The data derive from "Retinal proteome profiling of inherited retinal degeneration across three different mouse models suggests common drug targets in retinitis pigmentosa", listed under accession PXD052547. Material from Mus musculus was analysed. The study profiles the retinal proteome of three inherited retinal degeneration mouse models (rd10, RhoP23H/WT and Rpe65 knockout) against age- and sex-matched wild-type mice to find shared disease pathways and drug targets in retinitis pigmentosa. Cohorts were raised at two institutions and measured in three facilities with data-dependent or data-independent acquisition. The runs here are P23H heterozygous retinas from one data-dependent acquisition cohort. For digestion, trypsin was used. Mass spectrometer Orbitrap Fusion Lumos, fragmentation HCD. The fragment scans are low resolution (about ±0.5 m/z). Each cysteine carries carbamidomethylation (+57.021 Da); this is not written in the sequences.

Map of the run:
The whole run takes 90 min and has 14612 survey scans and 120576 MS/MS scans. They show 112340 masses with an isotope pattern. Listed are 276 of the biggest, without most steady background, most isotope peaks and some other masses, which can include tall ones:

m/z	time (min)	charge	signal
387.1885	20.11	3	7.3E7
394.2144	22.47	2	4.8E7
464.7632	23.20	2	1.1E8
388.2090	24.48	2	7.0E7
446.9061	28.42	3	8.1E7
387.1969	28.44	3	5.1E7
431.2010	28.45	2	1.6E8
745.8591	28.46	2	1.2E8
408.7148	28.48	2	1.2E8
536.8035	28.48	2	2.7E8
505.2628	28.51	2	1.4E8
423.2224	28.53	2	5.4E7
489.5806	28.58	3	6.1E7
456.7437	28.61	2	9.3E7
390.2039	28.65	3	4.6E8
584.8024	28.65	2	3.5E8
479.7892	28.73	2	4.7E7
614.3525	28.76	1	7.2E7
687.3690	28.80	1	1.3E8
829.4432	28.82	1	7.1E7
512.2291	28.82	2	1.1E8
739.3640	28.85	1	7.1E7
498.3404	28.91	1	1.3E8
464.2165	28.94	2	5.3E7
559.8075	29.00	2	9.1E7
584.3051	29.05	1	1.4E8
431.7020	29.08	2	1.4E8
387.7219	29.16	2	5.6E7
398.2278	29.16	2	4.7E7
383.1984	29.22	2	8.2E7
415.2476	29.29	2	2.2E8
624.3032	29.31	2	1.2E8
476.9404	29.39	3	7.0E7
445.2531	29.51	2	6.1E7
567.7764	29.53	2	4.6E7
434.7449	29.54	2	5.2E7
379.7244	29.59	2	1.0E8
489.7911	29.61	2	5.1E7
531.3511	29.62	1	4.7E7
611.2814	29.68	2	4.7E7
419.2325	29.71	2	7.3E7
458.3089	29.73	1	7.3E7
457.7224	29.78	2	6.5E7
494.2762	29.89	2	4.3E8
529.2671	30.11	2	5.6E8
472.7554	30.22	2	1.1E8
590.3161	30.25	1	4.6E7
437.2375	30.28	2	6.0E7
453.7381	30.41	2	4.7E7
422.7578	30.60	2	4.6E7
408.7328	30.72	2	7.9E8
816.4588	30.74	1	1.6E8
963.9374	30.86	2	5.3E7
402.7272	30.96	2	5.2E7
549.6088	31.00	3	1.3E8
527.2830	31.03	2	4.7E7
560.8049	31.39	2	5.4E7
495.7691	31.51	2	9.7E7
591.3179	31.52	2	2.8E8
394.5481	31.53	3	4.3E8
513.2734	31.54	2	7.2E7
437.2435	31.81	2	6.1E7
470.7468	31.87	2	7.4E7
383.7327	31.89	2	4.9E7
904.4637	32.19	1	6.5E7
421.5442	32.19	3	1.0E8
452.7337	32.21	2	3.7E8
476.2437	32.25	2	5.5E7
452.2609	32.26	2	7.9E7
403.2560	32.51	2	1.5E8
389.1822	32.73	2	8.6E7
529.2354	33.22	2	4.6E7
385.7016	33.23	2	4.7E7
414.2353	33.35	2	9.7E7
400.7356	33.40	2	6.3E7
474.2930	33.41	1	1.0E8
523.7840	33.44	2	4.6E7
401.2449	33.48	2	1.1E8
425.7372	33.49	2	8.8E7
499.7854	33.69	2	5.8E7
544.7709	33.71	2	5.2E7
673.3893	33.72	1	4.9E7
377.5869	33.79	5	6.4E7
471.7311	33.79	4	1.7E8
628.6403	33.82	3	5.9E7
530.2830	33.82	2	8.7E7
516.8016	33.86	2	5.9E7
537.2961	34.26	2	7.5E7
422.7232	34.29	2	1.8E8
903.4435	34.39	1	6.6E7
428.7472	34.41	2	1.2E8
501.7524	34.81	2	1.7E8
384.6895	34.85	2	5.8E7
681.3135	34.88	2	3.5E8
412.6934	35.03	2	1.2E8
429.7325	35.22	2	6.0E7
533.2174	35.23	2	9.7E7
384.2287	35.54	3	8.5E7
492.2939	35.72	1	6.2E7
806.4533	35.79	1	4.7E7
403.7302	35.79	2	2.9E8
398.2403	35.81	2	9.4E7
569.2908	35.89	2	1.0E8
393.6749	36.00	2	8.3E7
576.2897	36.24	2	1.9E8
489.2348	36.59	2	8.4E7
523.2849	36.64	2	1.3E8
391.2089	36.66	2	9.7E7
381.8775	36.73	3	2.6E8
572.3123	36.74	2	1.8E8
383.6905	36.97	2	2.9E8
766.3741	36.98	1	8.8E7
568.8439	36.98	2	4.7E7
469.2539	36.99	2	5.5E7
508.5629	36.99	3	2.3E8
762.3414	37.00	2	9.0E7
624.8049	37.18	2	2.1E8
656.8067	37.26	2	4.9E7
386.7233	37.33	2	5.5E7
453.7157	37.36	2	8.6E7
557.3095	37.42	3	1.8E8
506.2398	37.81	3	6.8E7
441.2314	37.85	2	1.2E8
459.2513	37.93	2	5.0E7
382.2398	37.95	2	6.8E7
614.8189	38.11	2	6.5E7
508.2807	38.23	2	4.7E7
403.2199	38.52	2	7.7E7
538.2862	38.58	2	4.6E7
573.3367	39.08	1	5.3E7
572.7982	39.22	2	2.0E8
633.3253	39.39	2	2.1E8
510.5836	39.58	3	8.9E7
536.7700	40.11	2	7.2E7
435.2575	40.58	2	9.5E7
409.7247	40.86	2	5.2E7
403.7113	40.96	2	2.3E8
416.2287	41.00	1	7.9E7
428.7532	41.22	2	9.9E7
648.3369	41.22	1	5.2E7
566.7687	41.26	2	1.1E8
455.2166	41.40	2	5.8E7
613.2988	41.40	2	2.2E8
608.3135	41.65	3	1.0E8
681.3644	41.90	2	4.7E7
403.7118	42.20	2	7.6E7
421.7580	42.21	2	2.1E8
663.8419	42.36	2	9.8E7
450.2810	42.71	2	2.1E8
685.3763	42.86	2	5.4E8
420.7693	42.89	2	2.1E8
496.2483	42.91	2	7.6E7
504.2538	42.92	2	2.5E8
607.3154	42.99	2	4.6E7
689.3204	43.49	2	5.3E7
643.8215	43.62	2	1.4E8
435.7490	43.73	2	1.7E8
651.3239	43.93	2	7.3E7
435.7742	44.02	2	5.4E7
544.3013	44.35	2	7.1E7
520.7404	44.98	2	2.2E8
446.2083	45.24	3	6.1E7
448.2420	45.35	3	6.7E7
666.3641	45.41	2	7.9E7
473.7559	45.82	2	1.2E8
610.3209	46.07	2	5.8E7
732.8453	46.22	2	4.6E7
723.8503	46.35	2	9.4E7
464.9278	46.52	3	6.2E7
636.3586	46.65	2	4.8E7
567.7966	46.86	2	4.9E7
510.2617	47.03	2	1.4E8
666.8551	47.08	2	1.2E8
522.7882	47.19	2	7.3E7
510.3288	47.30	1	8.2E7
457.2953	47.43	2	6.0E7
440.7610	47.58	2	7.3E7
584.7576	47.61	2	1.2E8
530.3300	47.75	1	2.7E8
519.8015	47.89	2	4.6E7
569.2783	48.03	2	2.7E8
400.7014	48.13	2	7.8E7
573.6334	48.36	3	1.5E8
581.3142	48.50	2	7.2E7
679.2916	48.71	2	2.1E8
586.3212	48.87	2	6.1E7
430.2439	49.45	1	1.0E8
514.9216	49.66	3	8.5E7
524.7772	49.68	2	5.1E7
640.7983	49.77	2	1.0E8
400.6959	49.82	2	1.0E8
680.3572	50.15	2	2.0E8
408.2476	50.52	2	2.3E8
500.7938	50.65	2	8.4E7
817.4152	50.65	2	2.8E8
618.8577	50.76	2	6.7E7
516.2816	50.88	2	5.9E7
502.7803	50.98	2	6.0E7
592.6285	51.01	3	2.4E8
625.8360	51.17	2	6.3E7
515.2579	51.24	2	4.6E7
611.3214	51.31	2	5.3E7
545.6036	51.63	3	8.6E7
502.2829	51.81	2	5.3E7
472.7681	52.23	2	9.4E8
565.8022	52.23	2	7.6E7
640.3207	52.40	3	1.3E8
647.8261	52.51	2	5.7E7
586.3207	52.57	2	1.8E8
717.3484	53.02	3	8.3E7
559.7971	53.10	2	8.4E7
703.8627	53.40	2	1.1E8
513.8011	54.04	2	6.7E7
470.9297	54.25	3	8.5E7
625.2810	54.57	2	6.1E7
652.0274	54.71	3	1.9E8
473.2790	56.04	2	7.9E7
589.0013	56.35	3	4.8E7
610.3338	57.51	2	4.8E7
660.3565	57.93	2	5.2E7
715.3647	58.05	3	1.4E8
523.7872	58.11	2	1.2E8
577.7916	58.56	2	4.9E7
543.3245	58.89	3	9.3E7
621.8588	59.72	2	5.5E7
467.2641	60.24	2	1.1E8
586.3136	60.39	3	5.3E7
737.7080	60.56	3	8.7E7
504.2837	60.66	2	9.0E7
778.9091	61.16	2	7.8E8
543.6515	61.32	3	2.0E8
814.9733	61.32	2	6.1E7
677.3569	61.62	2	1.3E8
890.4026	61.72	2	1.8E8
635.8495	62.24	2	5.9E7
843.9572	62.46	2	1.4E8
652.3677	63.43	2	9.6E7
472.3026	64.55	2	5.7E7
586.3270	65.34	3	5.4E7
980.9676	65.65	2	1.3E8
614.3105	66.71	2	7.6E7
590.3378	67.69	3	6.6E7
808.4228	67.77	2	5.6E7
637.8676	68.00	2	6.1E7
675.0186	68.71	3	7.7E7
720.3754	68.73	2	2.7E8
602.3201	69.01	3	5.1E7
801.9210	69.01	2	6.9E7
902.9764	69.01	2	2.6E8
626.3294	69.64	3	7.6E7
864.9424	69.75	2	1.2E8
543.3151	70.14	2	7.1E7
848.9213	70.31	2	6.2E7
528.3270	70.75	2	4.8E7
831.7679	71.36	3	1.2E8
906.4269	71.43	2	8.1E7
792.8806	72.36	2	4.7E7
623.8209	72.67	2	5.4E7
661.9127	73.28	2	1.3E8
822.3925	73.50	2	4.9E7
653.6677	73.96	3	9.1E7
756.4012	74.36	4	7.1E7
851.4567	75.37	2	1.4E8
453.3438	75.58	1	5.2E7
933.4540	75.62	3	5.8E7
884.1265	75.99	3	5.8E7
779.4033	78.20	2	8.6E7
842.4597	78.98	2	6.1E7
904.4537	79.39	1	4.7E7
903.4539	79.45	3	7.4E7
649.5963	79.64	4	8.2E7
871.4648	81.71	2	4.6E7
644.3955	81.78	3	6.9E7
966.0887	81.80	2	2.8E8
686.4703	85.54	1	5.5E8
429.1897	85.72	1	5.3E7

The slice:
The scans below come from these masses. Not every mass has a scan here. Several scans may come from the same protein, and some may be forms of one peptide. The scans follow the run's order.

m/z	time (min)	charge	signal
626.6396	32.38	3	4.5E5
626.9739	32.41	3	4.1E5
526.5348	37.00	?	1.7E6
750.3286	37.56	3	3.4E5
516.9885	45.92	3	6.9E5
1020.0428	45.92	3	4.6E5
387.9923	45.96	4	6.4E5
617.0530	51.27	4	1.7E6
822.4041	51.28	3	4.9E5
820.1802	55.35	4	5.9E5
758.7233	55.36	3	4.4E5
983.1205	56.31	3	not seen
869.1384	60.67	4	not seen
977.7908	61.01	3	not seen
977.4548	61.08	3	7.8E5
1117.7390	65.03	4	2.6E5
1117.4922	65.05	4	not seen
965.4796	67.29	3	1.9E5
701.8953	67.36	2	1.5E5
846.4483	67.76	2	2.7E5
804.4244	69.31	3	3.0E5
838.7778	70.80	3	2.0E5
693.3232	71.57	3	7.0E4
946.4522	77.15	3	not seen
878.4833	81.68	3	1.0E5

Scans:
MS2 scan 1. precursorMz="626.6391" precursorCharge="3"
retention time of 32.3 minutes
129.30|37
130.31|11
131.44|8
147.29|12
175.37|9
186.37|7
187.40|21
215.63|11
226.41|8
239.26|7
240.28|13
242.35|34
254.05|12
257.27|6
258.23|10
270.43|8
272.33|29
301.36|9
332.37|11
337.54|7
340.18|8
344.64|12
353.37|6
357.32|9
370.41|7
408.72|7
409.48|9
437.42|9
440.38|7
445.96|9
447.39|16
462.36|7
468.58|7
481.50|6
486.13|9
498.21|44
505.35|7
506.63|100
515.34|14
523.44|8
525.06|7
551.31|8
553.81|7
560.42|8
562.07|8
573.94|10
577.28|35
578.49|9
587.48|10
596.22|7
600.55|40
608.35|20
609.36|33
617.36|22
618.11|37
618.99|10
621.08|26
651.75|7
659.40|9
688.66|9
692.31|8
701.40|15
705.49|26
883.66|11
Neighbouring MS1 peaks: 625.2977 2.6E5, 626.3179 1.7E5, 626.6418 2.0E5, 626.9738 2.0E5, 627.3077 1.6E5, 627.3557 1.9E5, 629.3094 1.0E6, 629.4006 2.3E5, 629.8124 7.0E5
Explained peaks: 175.37 is y1; 240.28 is b2-H2O; 258.23 is b2; 272.33 is y2; 353.37 is y6++; 409.48 is y3; 445.96 is y8++; 481.50 is y9++; 498.21 is b4-NH3 or y13+++; 506.63 is y4; 515.34 is b4; 523.44 is b9++; 525.06 is y10++; 560.42 is y5-NH3; 577.28 is y5; 587.48 is b10++; 621.08 is prec-H2O+++; 701.40 is b5; 705.49 is y6
Call: TRQEWESAGQQAPHPR, probability 0.99
Protein: Drebrin-like protein (Dbnl, Q62418)

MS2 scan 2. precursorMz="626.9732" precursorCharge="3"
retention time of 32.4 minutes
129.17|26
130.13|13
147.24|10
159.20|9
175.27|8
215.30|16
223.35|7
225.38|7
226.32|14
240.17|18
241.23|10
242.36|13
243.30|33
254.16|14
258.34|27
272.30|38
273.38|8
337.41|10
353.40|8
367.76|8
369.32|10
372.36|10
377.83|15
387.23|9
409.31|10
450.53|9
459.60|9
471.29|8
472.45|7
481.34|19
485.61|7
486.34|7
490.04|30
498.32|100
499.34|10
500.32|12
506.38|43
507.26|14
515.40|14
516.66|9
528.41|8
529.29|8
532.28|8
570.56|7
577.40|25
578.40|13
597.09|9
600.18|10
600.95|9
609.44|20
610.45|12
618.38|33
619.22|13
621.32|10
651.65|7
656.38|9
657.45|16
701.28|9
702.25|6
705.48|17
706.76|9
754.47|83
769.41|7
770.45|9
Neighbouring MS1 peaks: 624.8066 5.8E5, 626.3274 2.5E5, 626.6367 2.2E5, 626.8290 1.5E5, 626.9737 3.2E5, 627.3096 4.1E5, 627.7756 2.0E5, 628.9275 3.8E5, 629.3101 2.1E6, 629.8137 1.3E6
Explained peaks: 159.20 is immonium W; 175.27 is y1; 258.34 is b2 or b4++; 272.30 is y2; 353.40 is y6++; 369.32 is b3-NH3; 409.31 is y3; 481.34 is y9++; 498.32 is b4-NH3 or y13+++; 506.38 is y4; 507.26 is y4 13C; 515.40 is b4; 577.40 is y5; 651.65 is b11++; 705.48 is y6
Call: TRQEWESAGQQAPHPR selected as M+1, probability 0.85
Protein: Drebrin-like protein (Dbnl, Q62418)

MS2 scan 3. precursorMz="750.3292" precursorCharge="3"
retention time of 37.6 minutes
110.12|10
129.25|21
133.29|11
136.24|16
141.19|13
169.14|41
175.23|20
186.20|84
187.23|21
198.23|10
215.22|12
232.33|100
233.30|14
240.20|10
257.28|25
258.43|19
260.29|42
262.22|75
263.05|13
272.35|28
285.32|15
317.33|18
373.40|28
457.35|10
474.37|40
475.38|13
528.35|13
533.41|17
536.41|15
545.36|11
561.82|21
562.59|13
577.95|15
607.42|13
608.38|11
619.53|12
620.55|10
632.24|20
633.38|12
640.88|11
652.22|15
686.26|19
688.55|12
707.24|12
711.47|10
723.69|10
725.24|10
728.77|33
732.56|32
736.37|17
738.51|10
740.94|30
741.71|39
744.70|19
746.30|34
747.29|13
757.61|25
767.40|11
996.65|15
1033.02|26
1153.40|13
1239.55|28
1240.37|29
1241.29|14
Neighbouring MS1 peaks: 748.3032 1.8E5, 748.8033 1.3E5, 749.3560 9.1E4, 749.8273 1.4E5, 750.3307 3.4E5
Explained peaks: 110.12 is immonium H; 136.24 is immonium Y; 169.14 is b2-NH3; 175.23 is y1; 186.20 is b2; 240.20 is b3-NH3; 257.28 is b3; 262.22 is y2; 474.37 is y4; 475.38 is y4 13C; 528.35 is y5-NH3; 545.36 is y5; 746.30 is y7; 747.29 is y7 13C; 757.61 is y14++; 996.65 is y18++
Call: GQAGEYECVTHNGVNSAPDSR selected as M+1, probability 0.80; alternatively GQAGEYECVTHN[+0.9840]GVNSAPDSR, probability 0.10
Protein: IgLON family member 5 (Iglon5, Q8HW98)

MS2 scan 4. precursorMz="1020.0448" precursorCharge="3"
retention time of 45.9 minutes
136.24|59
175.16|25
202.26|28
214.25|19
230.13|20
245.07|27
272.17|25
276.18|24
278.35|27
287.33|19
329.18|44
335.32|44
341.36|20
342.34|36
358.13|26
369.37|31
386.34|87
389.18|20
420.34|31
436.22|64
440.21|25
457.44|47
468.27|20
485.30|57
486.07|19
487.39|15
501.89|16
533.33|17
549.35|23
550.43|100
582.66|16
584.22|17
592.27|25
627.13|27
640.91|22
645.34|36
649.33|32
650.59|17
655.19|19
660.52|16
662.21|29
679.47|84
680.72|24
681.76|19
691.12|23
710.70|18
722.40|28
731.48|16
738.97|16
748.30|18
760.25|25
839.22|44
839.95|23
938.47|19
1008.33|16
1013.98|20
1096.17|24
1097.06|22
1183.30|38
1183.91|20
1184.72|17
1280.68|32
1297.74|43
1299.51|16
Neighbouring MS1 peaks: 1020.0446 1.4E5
Explained peaks: 136.24 is immonium Y; 175.16 is y1; 214.25 is b2; 329.18 is b3; 335.32 is y2; 386.34 is b4; 420.34 is y6++; 436.22 is y3; 468.27 is b5-NH3; 485.30 is b5; 533.33 is y4-NH3; 550.43 is y4; 592.27 is y10++; 645.34 is b6; 649.33 is y11++; 679.47 is y5; 760.25 is b7; 839.22 is y6; 938.47 is y7; 1013.98 is prec-H2O+++; 1183.30 is y10; 1297.74 is y11
Call: VNDGVCDCCDGTDEYNSGTVCENTCR selected as M+1, probability 0.90
Protein: Glucosidase 2 subunit beta (Prkcsh, O08795)

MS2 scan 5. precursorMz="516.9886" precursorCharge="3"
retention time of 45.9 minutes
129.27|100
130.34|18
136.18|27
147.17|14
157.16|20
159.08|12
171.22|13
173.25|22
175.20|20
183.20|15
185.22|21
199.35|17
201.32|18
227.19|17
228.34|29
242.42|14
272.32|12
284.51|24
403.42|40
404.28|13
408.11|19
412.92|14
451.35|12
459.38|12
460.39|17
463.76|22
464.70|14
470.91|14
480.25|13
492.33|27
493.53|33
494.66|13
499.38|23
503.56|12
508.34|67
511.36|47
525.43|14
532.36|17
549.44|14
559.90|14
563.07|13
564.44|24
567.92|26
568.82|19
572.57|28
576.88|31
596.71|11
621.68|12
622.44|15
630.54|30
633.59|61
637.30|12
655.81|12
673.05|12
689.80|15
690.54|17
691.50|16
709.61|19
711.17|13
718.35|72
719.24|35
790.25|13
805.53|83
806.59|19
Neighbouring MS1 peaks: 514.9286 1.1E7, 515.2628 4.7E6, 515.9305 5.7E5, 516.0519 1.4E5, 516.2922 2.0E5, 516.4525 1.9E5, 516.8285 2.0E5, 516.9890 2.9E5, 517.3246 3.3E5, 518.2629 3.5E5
Explained peaks: 129.27 is y1-H2O; 147.17 is y1; 171.22 is b2; 284.51 is b3 or y2; 511.36 is prec-H2O+++; 525.43 is b5; 576.88 is y10++ or b11++; 621.68 is b6-NH3; 622.44 is y5; 633.59 is y11++ or b12++; 709.61 is y6
Call: LGLIQITTSKPIHK, probability 0.99
Protein: BBSome complex member BBS7 (Bbs7, Q8K2G4)

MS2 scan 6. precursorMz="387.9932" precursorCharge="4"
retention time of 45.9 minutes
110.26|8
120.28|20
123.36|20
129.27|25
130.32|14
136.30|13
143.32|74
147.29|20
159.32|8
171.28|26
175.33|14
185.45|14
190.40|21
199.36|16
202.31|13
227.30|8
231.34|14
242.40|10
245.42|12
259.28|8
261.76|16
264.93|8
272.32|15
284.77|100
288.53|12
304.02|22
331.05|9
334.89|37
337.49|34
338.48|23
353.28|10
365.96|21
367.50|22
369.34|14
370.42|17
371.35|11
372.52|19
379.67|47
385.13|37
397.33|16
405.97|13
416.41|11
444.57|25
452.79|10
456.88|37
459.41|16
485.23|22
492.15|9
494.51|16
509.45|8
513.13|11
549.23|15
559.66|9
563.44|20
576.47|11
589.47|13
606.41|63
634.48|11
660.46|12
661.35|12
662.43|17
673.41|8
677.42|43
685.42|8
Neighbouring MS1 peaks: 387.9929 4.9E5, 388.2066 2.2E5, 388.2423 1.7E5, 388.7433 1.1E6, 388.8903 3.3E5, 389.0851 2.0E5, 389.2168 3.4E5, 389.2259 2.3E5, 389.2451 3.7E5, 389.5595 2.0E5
Explained peaks: 110.26 is immonium H; 147.29 is y1; 370.42 is b7++; 385.13 is y10+++; 397.33 is y3 or b4; 405.97 is y7++; 513.13 is y9++
Call: LGLIQITTSKPIHK, probability 0.95
Protein: BBSome complex member BBS7 (Bbs7, Q8K2G4)

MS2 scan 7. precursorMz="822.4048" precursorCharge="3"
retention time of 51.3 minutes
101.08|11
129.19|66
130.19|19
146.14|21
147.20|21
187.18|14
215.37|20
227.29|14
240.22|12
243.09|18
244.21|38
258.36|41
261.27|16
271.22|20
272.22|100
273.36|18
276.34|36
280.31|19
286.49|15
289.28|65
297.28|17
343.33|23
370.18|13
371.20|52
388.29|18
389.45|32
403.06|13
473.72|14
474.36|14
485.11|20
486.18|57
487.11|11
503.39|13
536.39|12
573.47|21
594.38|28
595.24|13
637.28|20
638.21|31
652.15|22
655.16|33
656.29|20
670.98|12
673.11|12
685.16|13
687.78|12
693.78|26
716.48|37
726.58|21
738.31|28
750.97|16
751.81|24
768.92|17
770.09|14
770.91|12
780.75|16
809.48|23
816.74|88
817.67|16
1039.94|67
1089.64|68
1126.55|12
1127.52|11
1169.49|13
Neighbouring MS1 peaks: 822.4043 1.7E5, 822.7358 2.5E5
Explained peaks: 101.08 is a1; 129.19 is y1-H2O; 147.20 is y1; 261.27 is a2; 271.22 is b2-H2O; 272.22 is b2-NH3; 276.34 is y2; 289.28 is b2; 370.18 is b3-H2O or y6++; 388.29 is b3; 389.45 is y3; 503.39 is b4; 536.39 is y4; 573.47 is b10-H2O++ or b5-NH3; 594.38 is y10++; 637.28 is y5; 652.15 is y11++; 655.16 is y17+++; 716.48 is y12++; 738.31 is y6; 809.48 is y7; 816.74 is prec-H2O+++; 1039.94 is y18++; 1169.49 is y20++
Call: QCVDSTLTEEDKIHATTFIEK, probability 0.99
Protein: ABPA20 (Scgb1b20, E9PWZ2)

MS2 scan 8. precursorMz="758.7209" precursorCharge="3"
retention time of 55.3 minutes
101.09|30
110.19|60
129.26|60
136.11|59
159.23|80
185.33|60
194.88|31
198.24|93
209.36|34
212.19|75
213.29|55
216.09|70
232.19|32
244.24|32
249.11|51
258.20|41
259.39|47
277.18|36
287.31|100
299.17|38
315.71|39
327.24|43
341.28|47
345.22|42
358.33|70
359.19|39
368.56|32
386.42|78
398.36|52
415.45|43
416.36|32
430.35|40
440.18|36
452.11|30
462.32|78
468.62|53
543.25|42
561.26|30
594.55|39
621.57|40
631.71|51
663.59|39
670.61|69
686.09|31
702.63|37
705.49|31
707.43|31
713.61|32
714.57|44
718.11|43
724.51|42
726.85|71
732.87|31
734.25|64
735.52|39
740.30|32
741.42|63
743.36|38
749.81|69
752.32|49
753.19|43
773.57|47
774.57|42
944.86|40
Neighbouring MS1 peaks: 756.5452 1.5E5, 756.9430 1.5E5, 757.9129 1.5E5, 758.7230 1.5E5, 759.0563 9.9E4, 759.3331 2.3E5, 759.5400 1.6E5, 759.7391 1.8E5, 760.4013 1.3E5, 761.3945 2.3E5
Explained peaks: none made
Call: no confident match

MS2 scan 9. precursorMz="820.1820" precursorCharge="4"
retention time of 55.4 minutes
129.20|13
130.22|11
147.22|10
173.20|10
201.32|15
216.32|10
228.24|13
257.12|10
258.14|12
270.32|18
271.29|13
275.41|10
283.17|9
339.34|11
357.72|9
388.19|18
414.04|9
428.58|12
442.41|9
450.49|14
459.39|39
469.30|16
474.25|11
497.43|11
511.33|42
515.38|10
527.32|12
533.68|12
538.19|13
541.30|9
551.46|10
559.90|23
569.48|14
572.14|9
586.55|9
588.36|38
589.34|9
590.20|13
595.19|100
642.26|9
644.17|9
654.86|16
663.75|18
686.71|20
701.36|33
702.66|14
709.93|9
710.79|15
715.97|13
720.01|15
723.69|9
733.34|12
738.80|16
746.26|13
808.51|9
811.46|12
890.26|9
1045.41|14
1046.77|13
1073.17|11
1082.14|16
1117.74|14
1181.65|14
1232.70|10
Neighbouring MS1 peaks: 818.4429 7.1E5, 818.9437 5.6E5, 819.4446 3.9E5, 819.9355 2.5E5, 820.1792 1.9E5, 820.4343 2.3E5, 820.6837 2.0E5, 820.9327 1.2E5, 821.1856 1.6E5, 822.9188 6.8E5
Explained peaks: 147.22 is y1; 228.24 is b4++; 257.12 is b2 or y2-H2O; 258.14 is y2-NH3; 388.19 is y3; 459.39 is y4; 511.33 is b9++; 559.90 is b10++; 588.36 is y5; 589.34 is y5 13C; 595.19 is b11++; 644.17 is b12++; 701.36 is y6; 1045.41 is y9; 1181.65 is b24++
Call: KKPTPIQLN[+0.9840]PAPDGSAVNGTSSAETNLEALQK, probability 0.40; alternatively KKPTPIQ[+0.9840]LNPAPDGSAVNGTSSAETNLEALQK, probability 0.35; alternatively KKPTPIQLNPAPDGSAVN[+0.9840]GTSSAETNLEALQK, probability 0.10
Protein: Dual specificity mitogen-activated protein kinase kinase 1 (Map2k1, P31938)

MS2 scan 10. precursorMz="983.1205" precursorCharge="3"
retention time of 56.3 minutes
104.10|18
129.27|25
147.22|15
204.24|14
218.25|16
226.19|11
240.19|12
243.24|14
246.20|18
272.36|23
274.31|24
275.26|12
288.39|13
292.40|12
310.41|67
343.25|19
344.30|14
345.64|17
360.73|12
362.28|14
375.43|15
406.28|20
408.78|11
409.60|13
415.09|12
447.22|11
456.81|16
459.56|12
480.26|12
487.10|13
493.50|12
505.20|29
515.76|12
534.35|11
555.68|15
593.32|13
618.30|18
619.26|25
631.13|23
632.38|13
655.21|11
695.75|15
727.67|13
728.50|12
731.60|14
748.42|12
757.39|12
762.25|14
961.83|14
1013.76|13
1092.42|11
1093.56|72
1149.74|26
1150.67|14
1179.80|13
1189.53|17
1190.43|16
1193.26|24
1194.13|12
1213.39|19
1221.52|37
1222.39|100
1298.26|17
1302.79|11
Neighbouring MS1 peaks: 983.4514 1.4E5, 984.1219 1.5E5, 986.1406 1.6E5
Explained peaks: 104.10 is immonium M; 129.27 is a2 or y1-H2O; 147.22 is y1; 288.39 is b3; 292.40 is y2-H2O; 310.41 is y2; 409.60 is y3; 505.20 is b5; 534.35 is a6; 1149.74 is y20++; 1193.26 is y21++; 1221.52 is y22++
Call: VGMGCGSICITQEVM[+15.9949]ACGRPQGTAVYK selected as M+1, probability 0.60; alternatively VGMGCGSICITQEVM[+15.9949]ACGRPQ[+0.9840]GTAVYK, probability 0.15; alternatively VGMGCGSICITQ[+0.9840]EVM[+15.9949]ACGRPQGTAVYK, probability 0.10
Protein: Inosine-5'-monophosphate dehydrogenase 1 (Impdh1, P50096)

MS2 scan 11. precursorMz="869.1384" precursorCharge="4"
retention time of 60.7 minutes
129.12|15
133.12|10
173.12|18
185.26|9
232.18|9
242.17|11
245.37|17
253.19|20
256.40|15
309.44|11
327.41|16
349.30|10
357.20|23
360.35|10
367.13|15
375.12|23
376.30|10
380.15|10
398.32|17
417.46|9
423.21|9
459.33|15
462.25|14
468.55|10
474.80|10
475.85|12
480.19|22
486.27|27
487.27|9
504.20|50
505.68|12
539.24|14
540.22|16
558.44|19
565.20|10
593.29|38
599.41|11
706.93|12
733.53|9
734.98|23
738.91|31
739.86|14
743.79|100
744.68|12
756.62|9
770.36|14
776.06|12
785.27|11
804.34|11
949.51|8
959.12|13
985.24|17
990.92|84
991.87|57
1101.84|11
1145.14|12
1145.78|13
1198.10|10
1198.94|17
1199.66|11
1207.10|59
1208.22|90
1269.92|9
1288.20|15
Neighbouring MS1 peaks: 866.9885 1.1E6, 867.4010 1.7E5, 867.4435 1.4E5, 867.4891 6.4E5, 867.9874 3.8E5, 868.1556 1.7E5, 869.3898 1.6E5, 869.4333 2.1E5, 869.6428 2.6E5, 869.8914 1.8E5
Explained peaks: 173.12 is b2; 232.18 is a3; 242.17 is b3-H2O; 349.30 is y3; 357.20 is b4-H2O; 375.12 is b4; 462.25 is y4; 474.80 is y8++; 486.27 is b5-H2O; 487.27 is b5-H2O 13C; 504.20 is b5; 558.44 is y5-NH3; 756.62 is y13++; 990.92 is y27+++; 1199.66 is b23++; 1207.10 is y21++
Call: DGSDEPGTAACPN[+0.9840]GSFHCTNTGYKPLYILSSR, probability 0.55; alternatively DGSDEPGTAACPNGSFHCTN[+0.9840]TGYKPLYILSSR, probability 0.15
Protein: Glucosidase 2 subunit beta (Prkcsh, O08795), if the peptide is right

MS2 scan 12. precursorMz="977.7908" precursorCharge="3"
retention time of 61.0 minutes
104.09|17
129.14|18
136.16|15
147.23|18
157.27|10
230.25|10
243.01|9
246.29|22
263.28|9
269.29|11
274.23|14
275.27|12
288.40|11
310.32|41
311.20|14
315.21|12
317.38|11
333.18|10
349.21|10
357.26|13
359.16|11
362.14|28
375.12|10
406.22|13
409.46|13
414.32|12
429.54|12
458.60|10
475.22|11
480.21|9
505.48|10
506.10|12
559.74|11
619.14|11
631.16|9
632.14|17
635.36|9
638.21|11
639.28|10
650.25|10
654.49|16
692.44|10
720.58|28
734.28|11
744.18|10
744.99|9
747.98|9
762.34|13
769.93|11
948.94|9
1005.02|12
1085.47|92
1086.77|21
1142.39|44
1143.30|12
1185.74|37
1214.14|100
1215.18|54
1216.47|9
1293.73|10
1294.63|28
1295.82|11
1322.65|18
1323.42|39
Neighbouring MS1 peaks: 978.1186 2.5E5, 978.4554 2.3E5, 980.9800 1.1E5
Explained peaks: 104.09 is immonium M; 129.14 is a2 or y1-H2O; 136.16 is immonium Y; 147.23 is y1; 157.27 is b2; 288.40 is b3; 310.32 is y2; 409.46 is y3; 480.21 is y4; 505.48 is b5; 720.58 is y13++; 762.34 is b8; 769.93 is y14++; 948.94 is y17++; 1085.47 is y19++; 1142.39 is y20++; 1185.74 is y21++; 1214.14 is y22++; 1322.65 is y24++
Call: VGMGCGSICITQEVMACGRPQ[+0.9840]GTAVYK, probability 0.80; alternatively VGMGCGSICITQ[+0.9840]EVMACGRPQGTAVYK, probability 0.05
Protein: Inosine-5'-monophosphate dehydrogenase 1 (Impdh1, P50096)

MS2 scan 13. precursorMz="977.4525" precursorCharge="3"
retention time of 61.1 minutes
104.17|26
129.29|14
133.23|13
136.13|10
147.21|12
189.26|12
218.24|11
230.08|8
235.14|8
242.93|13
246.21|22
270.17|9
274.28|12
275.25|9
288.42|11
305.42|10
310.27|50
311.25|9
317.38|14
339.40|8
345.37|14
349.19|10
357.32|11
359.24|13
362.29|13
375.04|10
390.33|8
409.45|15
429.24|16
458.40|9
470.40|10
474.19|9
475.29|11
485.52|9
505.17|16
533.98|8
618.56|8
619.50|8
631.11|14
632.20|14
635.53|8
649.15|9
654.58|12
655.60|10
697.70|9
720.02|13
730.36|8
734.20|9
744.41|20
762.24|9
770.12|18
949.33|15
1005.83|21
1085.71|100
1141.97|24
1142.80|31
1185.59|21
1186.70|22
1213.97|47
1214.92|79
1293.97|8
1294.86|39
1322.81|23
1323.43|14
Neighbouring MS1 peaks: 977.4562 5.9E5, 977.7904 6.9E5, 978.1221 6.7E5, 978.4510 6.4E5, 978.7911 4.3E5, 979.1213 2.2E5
Explained peaks: 104.17 is immonium M; 129.29 is a2 or y1-H2O; 136.13 is immonium Y; 147.21 is y1; 270.17 is b3-H2O; 288.42 is b3; 310.27 is y2; 345.37 is b4; 409.45 is y3; 505.17 is b5; 654.58 is y12++; 697.70 is b13++; 720.02 is y13++; 744.41 is b8-H2O; 1141.97 is y20++; 1213.97 is y22++; 1293.97 is y23++
Call: VGMGCGSICITQEVMACGRPQGTAVYK, probability 0.90
Protein: Inosine-5'-monophosphate dehydrogenase 1 (Impdh1, P50096)

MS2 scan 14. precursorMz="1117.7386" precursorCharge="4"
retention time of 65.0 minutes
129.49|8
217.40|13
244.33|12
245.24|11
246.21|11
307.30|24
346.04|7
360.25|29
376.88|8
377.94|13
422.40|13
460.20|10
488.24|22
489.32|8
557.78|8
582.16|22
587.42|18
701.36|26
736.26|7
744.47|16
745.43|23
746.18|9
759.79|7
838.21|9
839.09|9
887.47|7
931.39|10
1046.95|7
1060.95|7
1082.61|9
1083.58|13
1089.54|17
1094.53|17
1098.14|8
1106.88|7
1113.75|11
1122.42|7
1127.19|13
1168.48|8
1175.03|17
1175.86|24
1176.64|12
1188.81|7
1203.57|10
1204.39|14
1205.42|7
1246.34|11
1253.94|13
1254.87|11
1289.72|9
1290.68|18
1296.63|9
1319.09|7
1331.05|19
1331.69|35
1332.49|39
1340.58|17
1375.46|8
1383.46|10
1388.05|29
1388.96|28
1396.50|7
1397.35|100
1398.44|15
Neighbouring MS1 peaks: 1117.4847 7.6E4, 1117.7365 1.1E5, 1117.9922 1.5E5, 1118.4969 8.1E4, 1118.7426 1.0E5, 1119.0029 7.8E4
Explained peaks: 244.33 is b3; 307.30 is y2; 422.40 is y3; 488.24 is y7++; 744.47 is b13++; 745.43 is y5; 1089.54 is y8; 1127.19 is b30+++; 1175.03 is b20++; 1203.57 is b21++ or b32+++; 1289.72 is b23++; 1340.58 is b24++; 1388.05 is b36+++ or b25-H2O++
Call: GVSLSNHHFYEESKPFTCLDGTATIPFDQVNDDYCDCK selected as M+1, probability 0.65; alternatively GVSLSN[+0.9840]HHFYEESKPFTCLDGTATIPFDQVNDDYCDCK, probability 0.15; alternatively GVSLSNHHFYEESKPFTCLDGTATIPFDQ[+0.9840]VNDDYCDCK, probability 0.05
Protein: Glucosidase 2 subunit beta (Prkcsh, O08795), if the peptide is right

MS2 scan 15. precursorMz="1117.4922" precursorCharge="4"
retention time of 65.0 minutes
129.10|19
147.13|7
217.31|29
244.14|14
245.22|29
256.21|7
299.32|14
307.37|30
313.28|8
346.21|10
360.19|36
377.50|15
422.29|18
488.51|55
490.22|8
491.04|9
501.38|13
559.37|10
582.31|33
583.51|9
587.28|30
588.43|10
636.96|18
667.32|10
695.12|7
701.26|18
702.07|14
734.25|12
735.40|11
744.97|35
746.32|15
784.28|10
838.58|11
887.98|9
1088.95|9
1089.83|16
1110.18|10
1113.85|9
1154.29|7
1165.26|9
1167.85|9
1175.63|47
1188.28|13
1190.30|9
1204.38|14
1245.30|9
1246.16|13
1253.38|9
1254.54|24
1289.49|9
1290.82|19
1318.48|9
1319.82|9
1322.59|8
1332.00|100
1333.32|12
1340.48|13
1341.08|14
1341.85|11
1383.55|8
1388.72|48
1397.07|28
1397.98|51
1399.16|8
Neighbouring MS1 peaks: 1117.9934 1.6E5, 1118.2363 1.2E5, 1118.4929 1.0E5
Explained peaks: 129.10 is a2 or y1-H2O; 147.13 is y1; 244.14 is b3; 307.37 is y2; 422.29 is y3; 488.51 is y7++; 582.31 is y4; 583.51 is y4 13C; 701.26 is b12++; 838.58 is y13++; 1165.26 is b31+++ or y20-H2O++; 1245.30 is b22-H2O++ or y21-H2O++; 1340.48 is b24++; 1383.55 is b12-NH3; 1397.07 is b25++
Call: GVSLSNHHFYEESKPFTCLDGTATIPFDQVNDDYCDCK, probability 0.90
Protein: Glucosidase 2 subunit beta (Prkcsh, O08795)

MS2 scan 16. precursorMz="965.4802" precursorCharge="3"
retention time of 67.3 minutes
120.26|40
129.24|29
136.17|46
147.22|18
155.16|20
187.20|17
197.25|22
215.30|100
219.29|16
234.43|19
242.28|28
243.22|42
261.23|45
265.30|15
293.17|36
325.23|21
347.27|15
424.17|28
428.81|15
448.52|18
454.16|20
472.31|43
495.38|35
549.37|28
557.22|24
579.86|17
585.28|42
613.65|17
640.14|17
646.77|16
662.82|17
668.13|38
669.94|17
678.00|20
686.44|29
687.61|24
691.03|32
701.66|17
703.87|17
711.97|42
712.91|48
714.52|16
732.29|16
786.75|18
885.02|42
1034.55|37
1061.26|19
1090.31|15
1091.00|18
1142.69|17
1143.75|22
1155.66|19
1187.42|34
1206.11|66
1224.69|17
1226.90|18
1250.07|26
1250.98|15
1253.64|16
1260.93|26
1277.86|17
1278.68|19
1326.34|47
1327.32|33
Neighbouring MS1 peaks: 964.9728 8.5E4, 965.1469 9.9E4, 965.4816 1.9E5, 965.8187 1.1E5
Explained peaks: 129.24 is y1-H2O; 136.17 is immonium Y; 147.22 is y1; 215.30 is a2; 243.22 is b2; 261.23 is y2; 424.17 is y3; 495.38 is y4; 585.28 is b6; 686.44 is a7; 691.03 is y11++; 701.66 is b14++; 714.52 is b7; 885.02 is y24+++; 1034.55 is y18++; 1091.00 is y19++; 1142.69 is y9; 1155.66 is y20++ or b12-H2O; 1206.11 is y21++; 1250.07 is y22++
Call: ELPGSTELTGSTN[+0.9840]LITHYNLEQAYNK, probability 0.65; alternatively ELPGSTELTGSTNLITHYNLEQ[+0.9840]AYNK, probability 0.15; alternatively ELPGSTELTGSTNLITHYN[+0.9840]LEQAYNK, probability 0.10
Protein: Mediator of RNA polymerase II transcription subunit 19 (Med19, Q8C1S0)

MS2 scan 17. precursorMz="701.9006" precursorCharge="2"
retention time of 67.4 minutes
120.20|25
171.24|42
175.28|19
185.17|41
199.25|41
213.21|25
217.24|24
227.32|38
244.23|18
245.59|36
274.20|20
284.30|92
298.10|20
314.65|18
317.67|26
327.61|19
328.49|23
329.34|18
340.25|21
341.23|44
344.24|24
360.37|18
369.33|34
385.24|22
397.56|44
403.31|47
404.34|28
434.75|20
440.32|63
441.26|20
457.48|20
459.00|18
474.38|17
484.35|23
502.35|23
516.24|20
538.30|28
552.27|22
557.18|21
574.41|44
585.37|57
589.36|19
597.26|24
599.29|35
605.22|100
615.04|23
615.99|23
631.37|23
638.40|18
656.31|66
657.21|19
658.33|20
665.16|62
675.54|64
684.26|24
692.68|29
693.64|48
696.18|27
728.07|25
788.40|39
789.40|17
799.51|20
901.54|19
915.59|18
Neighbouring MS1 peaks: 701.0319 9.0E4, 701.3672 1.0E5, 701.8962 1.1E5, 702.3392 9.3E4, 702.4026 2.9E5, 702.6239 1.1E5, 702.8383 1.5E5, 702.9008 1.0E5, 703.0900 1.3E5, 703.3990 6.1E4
Explained peaks: 274.20 is b3; 385.24 is b4-H2O; 403.31 is b4; 474.38 is a5; 484.35 is b5-H2O; 502.35 is b5; 574.41 is y6; 597.26 is b6-H2O; 675.54 is y7; 788.40 is y8; 789.40 is y8 13C; 901.54 is y9
Call: SADEVLITGISGLK, probability 0.90
Protein: Sorting nexin-32 (Snx32, Q80ZJ7)

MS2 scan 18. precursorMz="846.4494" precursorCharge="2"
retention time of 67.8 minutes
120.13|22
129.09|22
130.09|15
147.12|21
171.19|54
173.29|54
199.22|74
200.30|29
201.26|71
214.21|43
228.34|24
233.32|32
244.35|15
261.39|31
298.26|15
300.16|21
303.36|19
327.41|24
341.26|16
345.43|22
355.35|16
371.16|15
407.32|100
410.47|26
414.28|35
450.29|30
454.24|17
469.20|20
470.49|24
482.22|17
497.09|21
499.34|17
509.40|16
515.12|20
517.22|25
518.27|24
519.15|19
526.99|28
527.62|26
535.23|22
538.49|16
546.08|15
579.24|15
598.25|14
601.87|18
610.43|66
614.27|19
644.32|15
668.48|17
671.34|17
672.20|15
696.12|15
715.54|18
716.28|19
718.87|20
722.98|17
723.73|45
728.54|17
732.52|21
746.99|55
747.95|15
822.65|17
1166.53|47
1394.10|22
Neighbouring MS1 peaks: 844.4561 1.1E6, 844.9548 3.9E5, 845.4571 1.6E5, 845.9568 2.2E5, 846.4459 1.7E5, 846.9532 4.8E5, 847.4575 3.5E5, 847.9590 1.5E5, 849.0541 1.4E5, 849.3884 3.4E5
Explained peaks: 120.13 is immonium F; 147.12 is y1; 171.19 is a2; 199.22 is b2; 228.34 is y2-H2O; 298.26 is b3; 303.36 is y3; 327.41 is a4; 355.35 is b4; 450.29 is y4; 470.49 is b5; 598.25 is b6; 610.43 is y5; 723.73 is y6; 746.99 is y14++; 822.65 is y7
Call: VVVGDQDGVVICFGVK selected as M+1, probability 0.99
Protein: BBSome complex member BBS7 (Bbs7, Q8K2G4)

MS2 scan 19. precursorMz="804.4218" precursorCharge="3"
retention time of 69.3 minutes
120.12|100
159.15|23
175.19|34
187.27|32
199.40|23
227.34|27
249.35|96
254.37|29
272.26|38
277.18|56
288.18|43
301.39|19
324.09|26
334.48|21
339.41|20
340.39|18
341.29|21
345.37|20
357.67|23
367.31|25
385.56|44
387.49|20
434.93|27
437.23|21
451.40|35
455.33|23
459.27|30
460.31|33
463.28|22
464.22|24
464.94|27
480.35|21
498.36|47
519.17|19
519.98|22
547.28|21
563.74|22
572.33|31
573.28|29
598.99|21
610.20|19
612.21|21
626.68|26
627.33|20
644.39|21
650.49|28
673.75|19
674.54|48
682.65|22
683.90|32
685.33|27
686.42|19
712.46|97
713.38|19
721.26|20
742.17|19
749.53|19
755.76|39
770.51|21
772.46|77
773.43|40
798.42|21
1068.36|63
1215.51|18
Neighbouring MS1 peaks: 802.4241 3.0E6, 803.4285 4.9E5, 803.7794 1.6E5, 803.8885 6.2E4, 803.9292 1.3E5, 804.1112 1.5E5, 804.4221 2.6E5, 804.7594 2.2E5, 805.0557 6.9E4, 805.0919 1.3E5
Explained peaks: 120.12 is immonium F; 175.19 is y1; 277.18 is b2; 288.18 is y2; 387.49 is y7++; 451.40 is y8++; 460.31 is y4; 519.98 is y9++; 547.28 is b14+++; 627.33 is y11++; 674.54 is y18+++; 683.90 is y12++; 686.42 is y6; 712.46 is y19+++; 755.76 is b13++ or y20+++; 773.43 is y7; 798.42 is prec-H2O+++; 1068.36 is y19++
Call: FENAFLSHVISQHQSLLGN[+0.9840]IR, probability 0.50; alternatively FEN[+0.9840]AFLSHVISQHQSLLGNIR, probability 0.40; alternatively FENAFLSHVISQHQ[+0.9840]SLLGNIR, probability 0.05
Protein: ATP synthase F(1) complex subunit alpha, mitochondrial (Atp5f1a, Q03265)

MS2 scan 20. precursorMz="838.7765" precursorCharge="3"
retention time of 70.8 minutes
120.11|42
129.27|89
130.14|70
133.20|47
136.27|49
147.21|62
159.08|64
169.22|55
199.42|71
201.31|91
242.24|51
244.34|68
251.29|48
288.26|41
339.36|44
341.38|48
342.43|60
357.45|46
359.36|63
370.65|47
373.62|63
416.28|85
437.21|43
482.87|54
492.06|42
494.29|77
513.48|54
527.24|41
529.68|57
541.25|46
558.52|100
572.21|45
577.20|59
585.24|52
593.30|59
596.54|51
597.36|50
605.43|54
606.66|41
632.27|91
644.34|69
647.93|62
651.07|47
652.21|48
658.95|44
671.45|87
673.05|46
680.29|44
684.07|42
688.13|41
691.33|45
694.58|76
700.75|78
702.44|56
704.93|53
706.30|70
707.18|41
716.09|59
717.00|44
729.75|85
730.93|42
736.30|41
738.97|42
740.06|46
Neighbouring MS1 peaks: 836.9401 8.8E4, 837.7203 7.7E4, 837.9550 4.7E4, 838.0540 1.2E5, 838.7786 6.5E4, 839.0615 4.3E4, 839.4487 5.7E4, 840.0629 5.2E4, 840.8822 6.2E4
Explained peaks: 147.21 is y1; 159.08 is b2; 416.28 is b4; 632.27 is b6; 651.07 is y11++; 671.45 is b12++; 702.44 is y6
Call: ASKEESLQIQVQDILEQNEALK selected as M+1, probability 0.80
Protein: Kinectin (Ktn1, Q61595), if the peptide is right

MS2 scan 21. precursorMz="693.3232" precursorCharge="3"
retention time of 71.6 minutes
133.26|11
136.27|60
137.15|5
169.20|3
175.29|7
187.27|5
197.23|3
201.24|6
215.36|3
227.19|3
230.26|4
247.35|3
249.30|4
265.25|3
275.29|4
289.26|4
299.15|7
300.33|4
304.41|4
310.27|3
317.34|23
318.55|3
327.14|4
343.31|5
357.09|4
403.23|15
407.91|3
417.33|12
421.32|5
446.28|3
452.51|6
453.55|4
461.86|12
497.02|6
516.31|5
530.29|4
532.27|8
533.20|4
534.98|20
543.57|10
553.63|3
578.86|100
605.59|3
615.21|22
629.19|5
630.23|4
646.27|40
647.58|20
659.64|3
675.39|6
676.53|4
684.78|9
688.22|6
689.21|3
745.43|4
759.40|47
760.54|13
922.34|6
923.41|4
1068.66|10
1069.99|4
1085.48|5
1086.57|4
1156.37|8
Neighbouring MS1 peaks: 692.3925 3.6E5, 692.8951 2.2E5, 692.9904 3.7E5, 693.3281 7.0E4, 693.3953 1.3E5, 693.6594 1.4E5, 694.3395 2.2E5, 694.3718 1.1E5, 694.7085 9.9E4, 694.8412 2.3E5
Explained peaks: 136.27 is immonium Y; 175.29 is y1; 403.23 is b3-H2O; 417.33 is y3; 421.32 is b3; 516.31 is b4-H2O; 532.27 is y4; 533.20 is y4 13C; 543.57 is y8++; 578.86 is y9++; 646.27 is y5; 759.40 is y6; 760.54 is y6 13C; 922.34 is y7; 923.41 is y7 13C; 1085.48 is y8; 1086.57 is y8 13C
Call: EYQLNDSAAYYLNDLER selected as M+1, probability 0.90
Protein: Guanine nucleotide-binding protein G(i) subunit alpha-2 (Gnai2, P08752)

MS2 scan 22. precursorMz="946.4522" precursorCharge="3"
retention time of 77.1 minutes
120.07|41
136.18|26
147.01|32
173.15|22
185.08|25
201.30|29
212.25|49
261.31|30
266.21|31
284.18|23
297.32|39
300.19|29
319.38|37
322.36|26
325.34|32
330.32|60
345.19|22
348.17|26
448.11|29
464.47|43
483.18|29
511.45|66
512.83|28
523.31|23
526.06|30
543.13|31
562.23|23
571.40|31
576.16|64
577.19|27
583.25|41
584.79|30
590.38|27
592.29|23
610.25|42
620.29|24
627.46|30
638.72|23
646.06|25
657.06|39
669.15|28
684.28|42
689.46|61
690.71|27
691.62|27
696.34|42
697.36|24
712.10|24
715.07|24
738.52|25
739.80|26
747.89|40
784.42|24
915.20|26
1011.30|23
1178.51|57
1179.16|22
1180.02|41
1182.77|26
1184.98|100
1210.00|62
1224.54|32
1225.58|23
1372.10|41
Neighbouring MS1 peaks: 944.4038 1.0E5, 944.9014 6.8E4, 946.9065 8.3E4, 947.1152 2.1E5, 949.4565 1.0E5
Explained peaks: 120.07 is immonium F; 147.01 is y1; 173.15 is a2; 345.19 is y6++; 348.17 is b3; 448.11 is y4; 483.18 is a4; 512.83 is b9++; 562.23 is y10++; 576.16 is y5; 577.19 is y5 13C; 592.29 is b5-H2O; 610.25 is b5; 689.46 is y6; 747.89 is b13-H2O++; 1224.54 is y11; 1225.58 is y11 13C
Call: VTFYVNENGQCSLTTITGYLQEDGK, probability 0.90
Protein: Odorant-binding protein 1a (Obp1a, Q9D3H2)

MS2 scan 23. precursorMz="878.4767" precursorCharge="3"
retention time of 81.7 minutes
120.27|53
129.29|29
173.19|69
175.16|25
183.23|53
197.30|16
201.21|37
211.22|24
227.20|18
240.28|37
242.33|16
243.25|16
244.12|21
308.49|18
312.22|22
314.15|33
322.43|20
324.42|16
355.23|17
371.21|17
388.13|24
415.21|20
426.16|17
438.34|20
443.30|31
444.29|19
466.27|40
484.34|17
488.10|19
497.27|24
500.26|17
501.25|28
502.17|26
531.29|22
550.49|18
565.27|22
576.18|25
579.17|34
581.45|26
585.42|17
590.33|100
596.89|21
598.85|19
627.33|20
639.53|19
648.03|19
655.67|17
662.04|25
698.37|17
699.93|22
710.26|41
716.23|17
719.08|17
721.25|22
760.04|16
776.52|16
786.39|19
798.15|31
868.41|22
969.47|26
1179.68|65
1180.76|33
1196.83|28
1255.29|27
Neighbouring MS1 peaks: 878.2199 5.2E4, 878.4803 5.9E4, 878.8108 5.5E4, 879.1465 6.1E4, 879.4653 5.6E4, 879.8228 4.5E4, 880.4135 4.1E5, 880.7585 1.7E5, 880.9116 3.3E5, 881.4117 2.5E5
Explained peaks: 120.27 is immonium F; 173.19 is a2; 175.16 is y1; 183.23 is b2-H2O; 201.21 is b2; 314.15 is b3; 443.30 is b4; 466.27 is y4; 579.17 is y5; 590.33 is y11++; 596.89 is b12++; 648.03 is y12++; 710.26 is y6; 719.08 is b14-H2O++; 721.25 is y13++; 776.52 is b15++; 868.41 is y8; 969.47 is y9; 1179.68 is y11; 1180.76 is y11 13C
Call: SLIEKPPILGGSFN[+0.9840]PITGTMLSGFR, probability 0.75; alternatively SLIEKPPILGGSFNPITGTMLSGFR selected as M+1, probability 0.20
Protein: Mediator of RNA polymerase II transcription subunit 19 (Med19, Q8C1S0)

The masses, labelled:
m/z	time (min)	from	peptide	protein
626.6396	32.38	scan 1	TRQEWESAGQQAPHPR	Dbnl
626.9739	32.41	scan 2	TRQEWESAGQQAPHPR selected as M+1	Dbnl
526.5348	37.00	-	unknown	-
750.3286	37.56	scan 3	GQAGEYECVTHNGVNSAPDSR selected as M+1 (modification uncertain)	Iglon5
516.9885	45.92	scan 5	LGLIQITTSKPIHK	Bbs7
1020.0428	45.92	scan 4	VNDGVCDCCDGTDEYNSGTVCENTCR selected as M+1	Prkcsh
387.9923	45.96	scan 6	LGLIQITTSKPIHK	Bbs7
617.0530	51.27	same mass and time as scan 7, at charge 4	QCVDSTLTEEDKIHATTFIEK	Scgb1b20
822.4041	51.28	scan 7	QCVDSTLTEEDKIHATTFIEK	Scgb1b20
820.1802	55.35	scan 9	KKPTPIQLN[+0.9840]PAPDGSAVNGTSSAETNLEALQK (site uncertain)	Map2k1
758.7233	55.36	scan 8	unknown	-
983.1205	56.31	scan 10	VGMGCGSICITQEVM[+15.9949]ACGRPQGTAVYK selected as M+1 (modification uncertain)	Impdh1
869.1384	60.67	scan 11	DGSDEPGTAACPN[+0.9840]GSFHCTNTGYKPLYILSSR (uncertain)	Prkcsh, if the peptide is right
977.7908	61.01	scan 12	VGMGCGSICITQEVMACGRPQ[+0.9840]GTAVYK (site uncertain)	Impdh1
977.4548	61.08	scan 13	VGMGCGSICITQEVMACGRPQGTAVYK	Impdh1
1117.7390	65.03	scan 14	GVSLSNHHFYEESKPFTCLDGTATIPFDQVNDDYCDCK selected as M+1 (uncertain)	Prkcsh, if the peptide is right
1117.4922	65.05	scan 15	GVSLSNHHFYEESKPFTCLDGTATIPFDQVNDDYCDCK	Prkcsh
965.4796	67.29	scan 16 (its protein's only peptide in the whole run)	ELPGSTELTGSTN[+0.9840]LITHYNLEQAYNK (site uncertain)	Med19 (rests on one peptide)
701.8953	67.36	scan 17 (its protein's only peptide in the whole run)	SADEVLITGISGLK	Snx32 (rests on one peptide)
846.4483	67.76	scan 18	VVVGDQDGVVICFGVK selected as M+1	Bbs7
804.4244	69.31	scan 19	FENAFLSHVISQHQSLLGN[+0.9840]IR (site uncertain)	Atp5f1a
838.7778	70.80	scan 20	ASKEESLQIQVQDILEQNEALK selected as M+1 (uncertain)	Ktn1, if the peptide is right
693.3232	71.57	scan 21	EYQLNDSAAYYLNDLER selected as M+1	Gnai2
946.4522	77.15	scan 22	VTFYVNENGQCSLTTITGYLQEDGK	Obp1a
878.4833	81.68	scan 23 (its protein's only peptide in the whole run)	SLIEKPPILGGSFN[+0.9840]PITGTMLSGFR (uncertain)	Med19 (rests on one peptide)

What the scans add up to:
- Scans 4 and 15: 2 peptides of Glucosidase 2 subunit beta (Prkcsh, O08795). These scans cover residues 22-59 and 92-117 of its 521 residues. Scans 11 and 14 may belong here too.
- Scans 5, 6 and 18: 2 peptides of BBSome complex member BBS7 (Bbs7, Q8K2G4). These scans cover residues 35-50 and 216-229 of its 715 residues.
- Scans 16 and 23: 2 peptides of Mediator of RNA polymerase II transcription subunit 19 (Med19, Q8C1S0). These scans cover residues 70-95 and 129-153 of its 244 residues.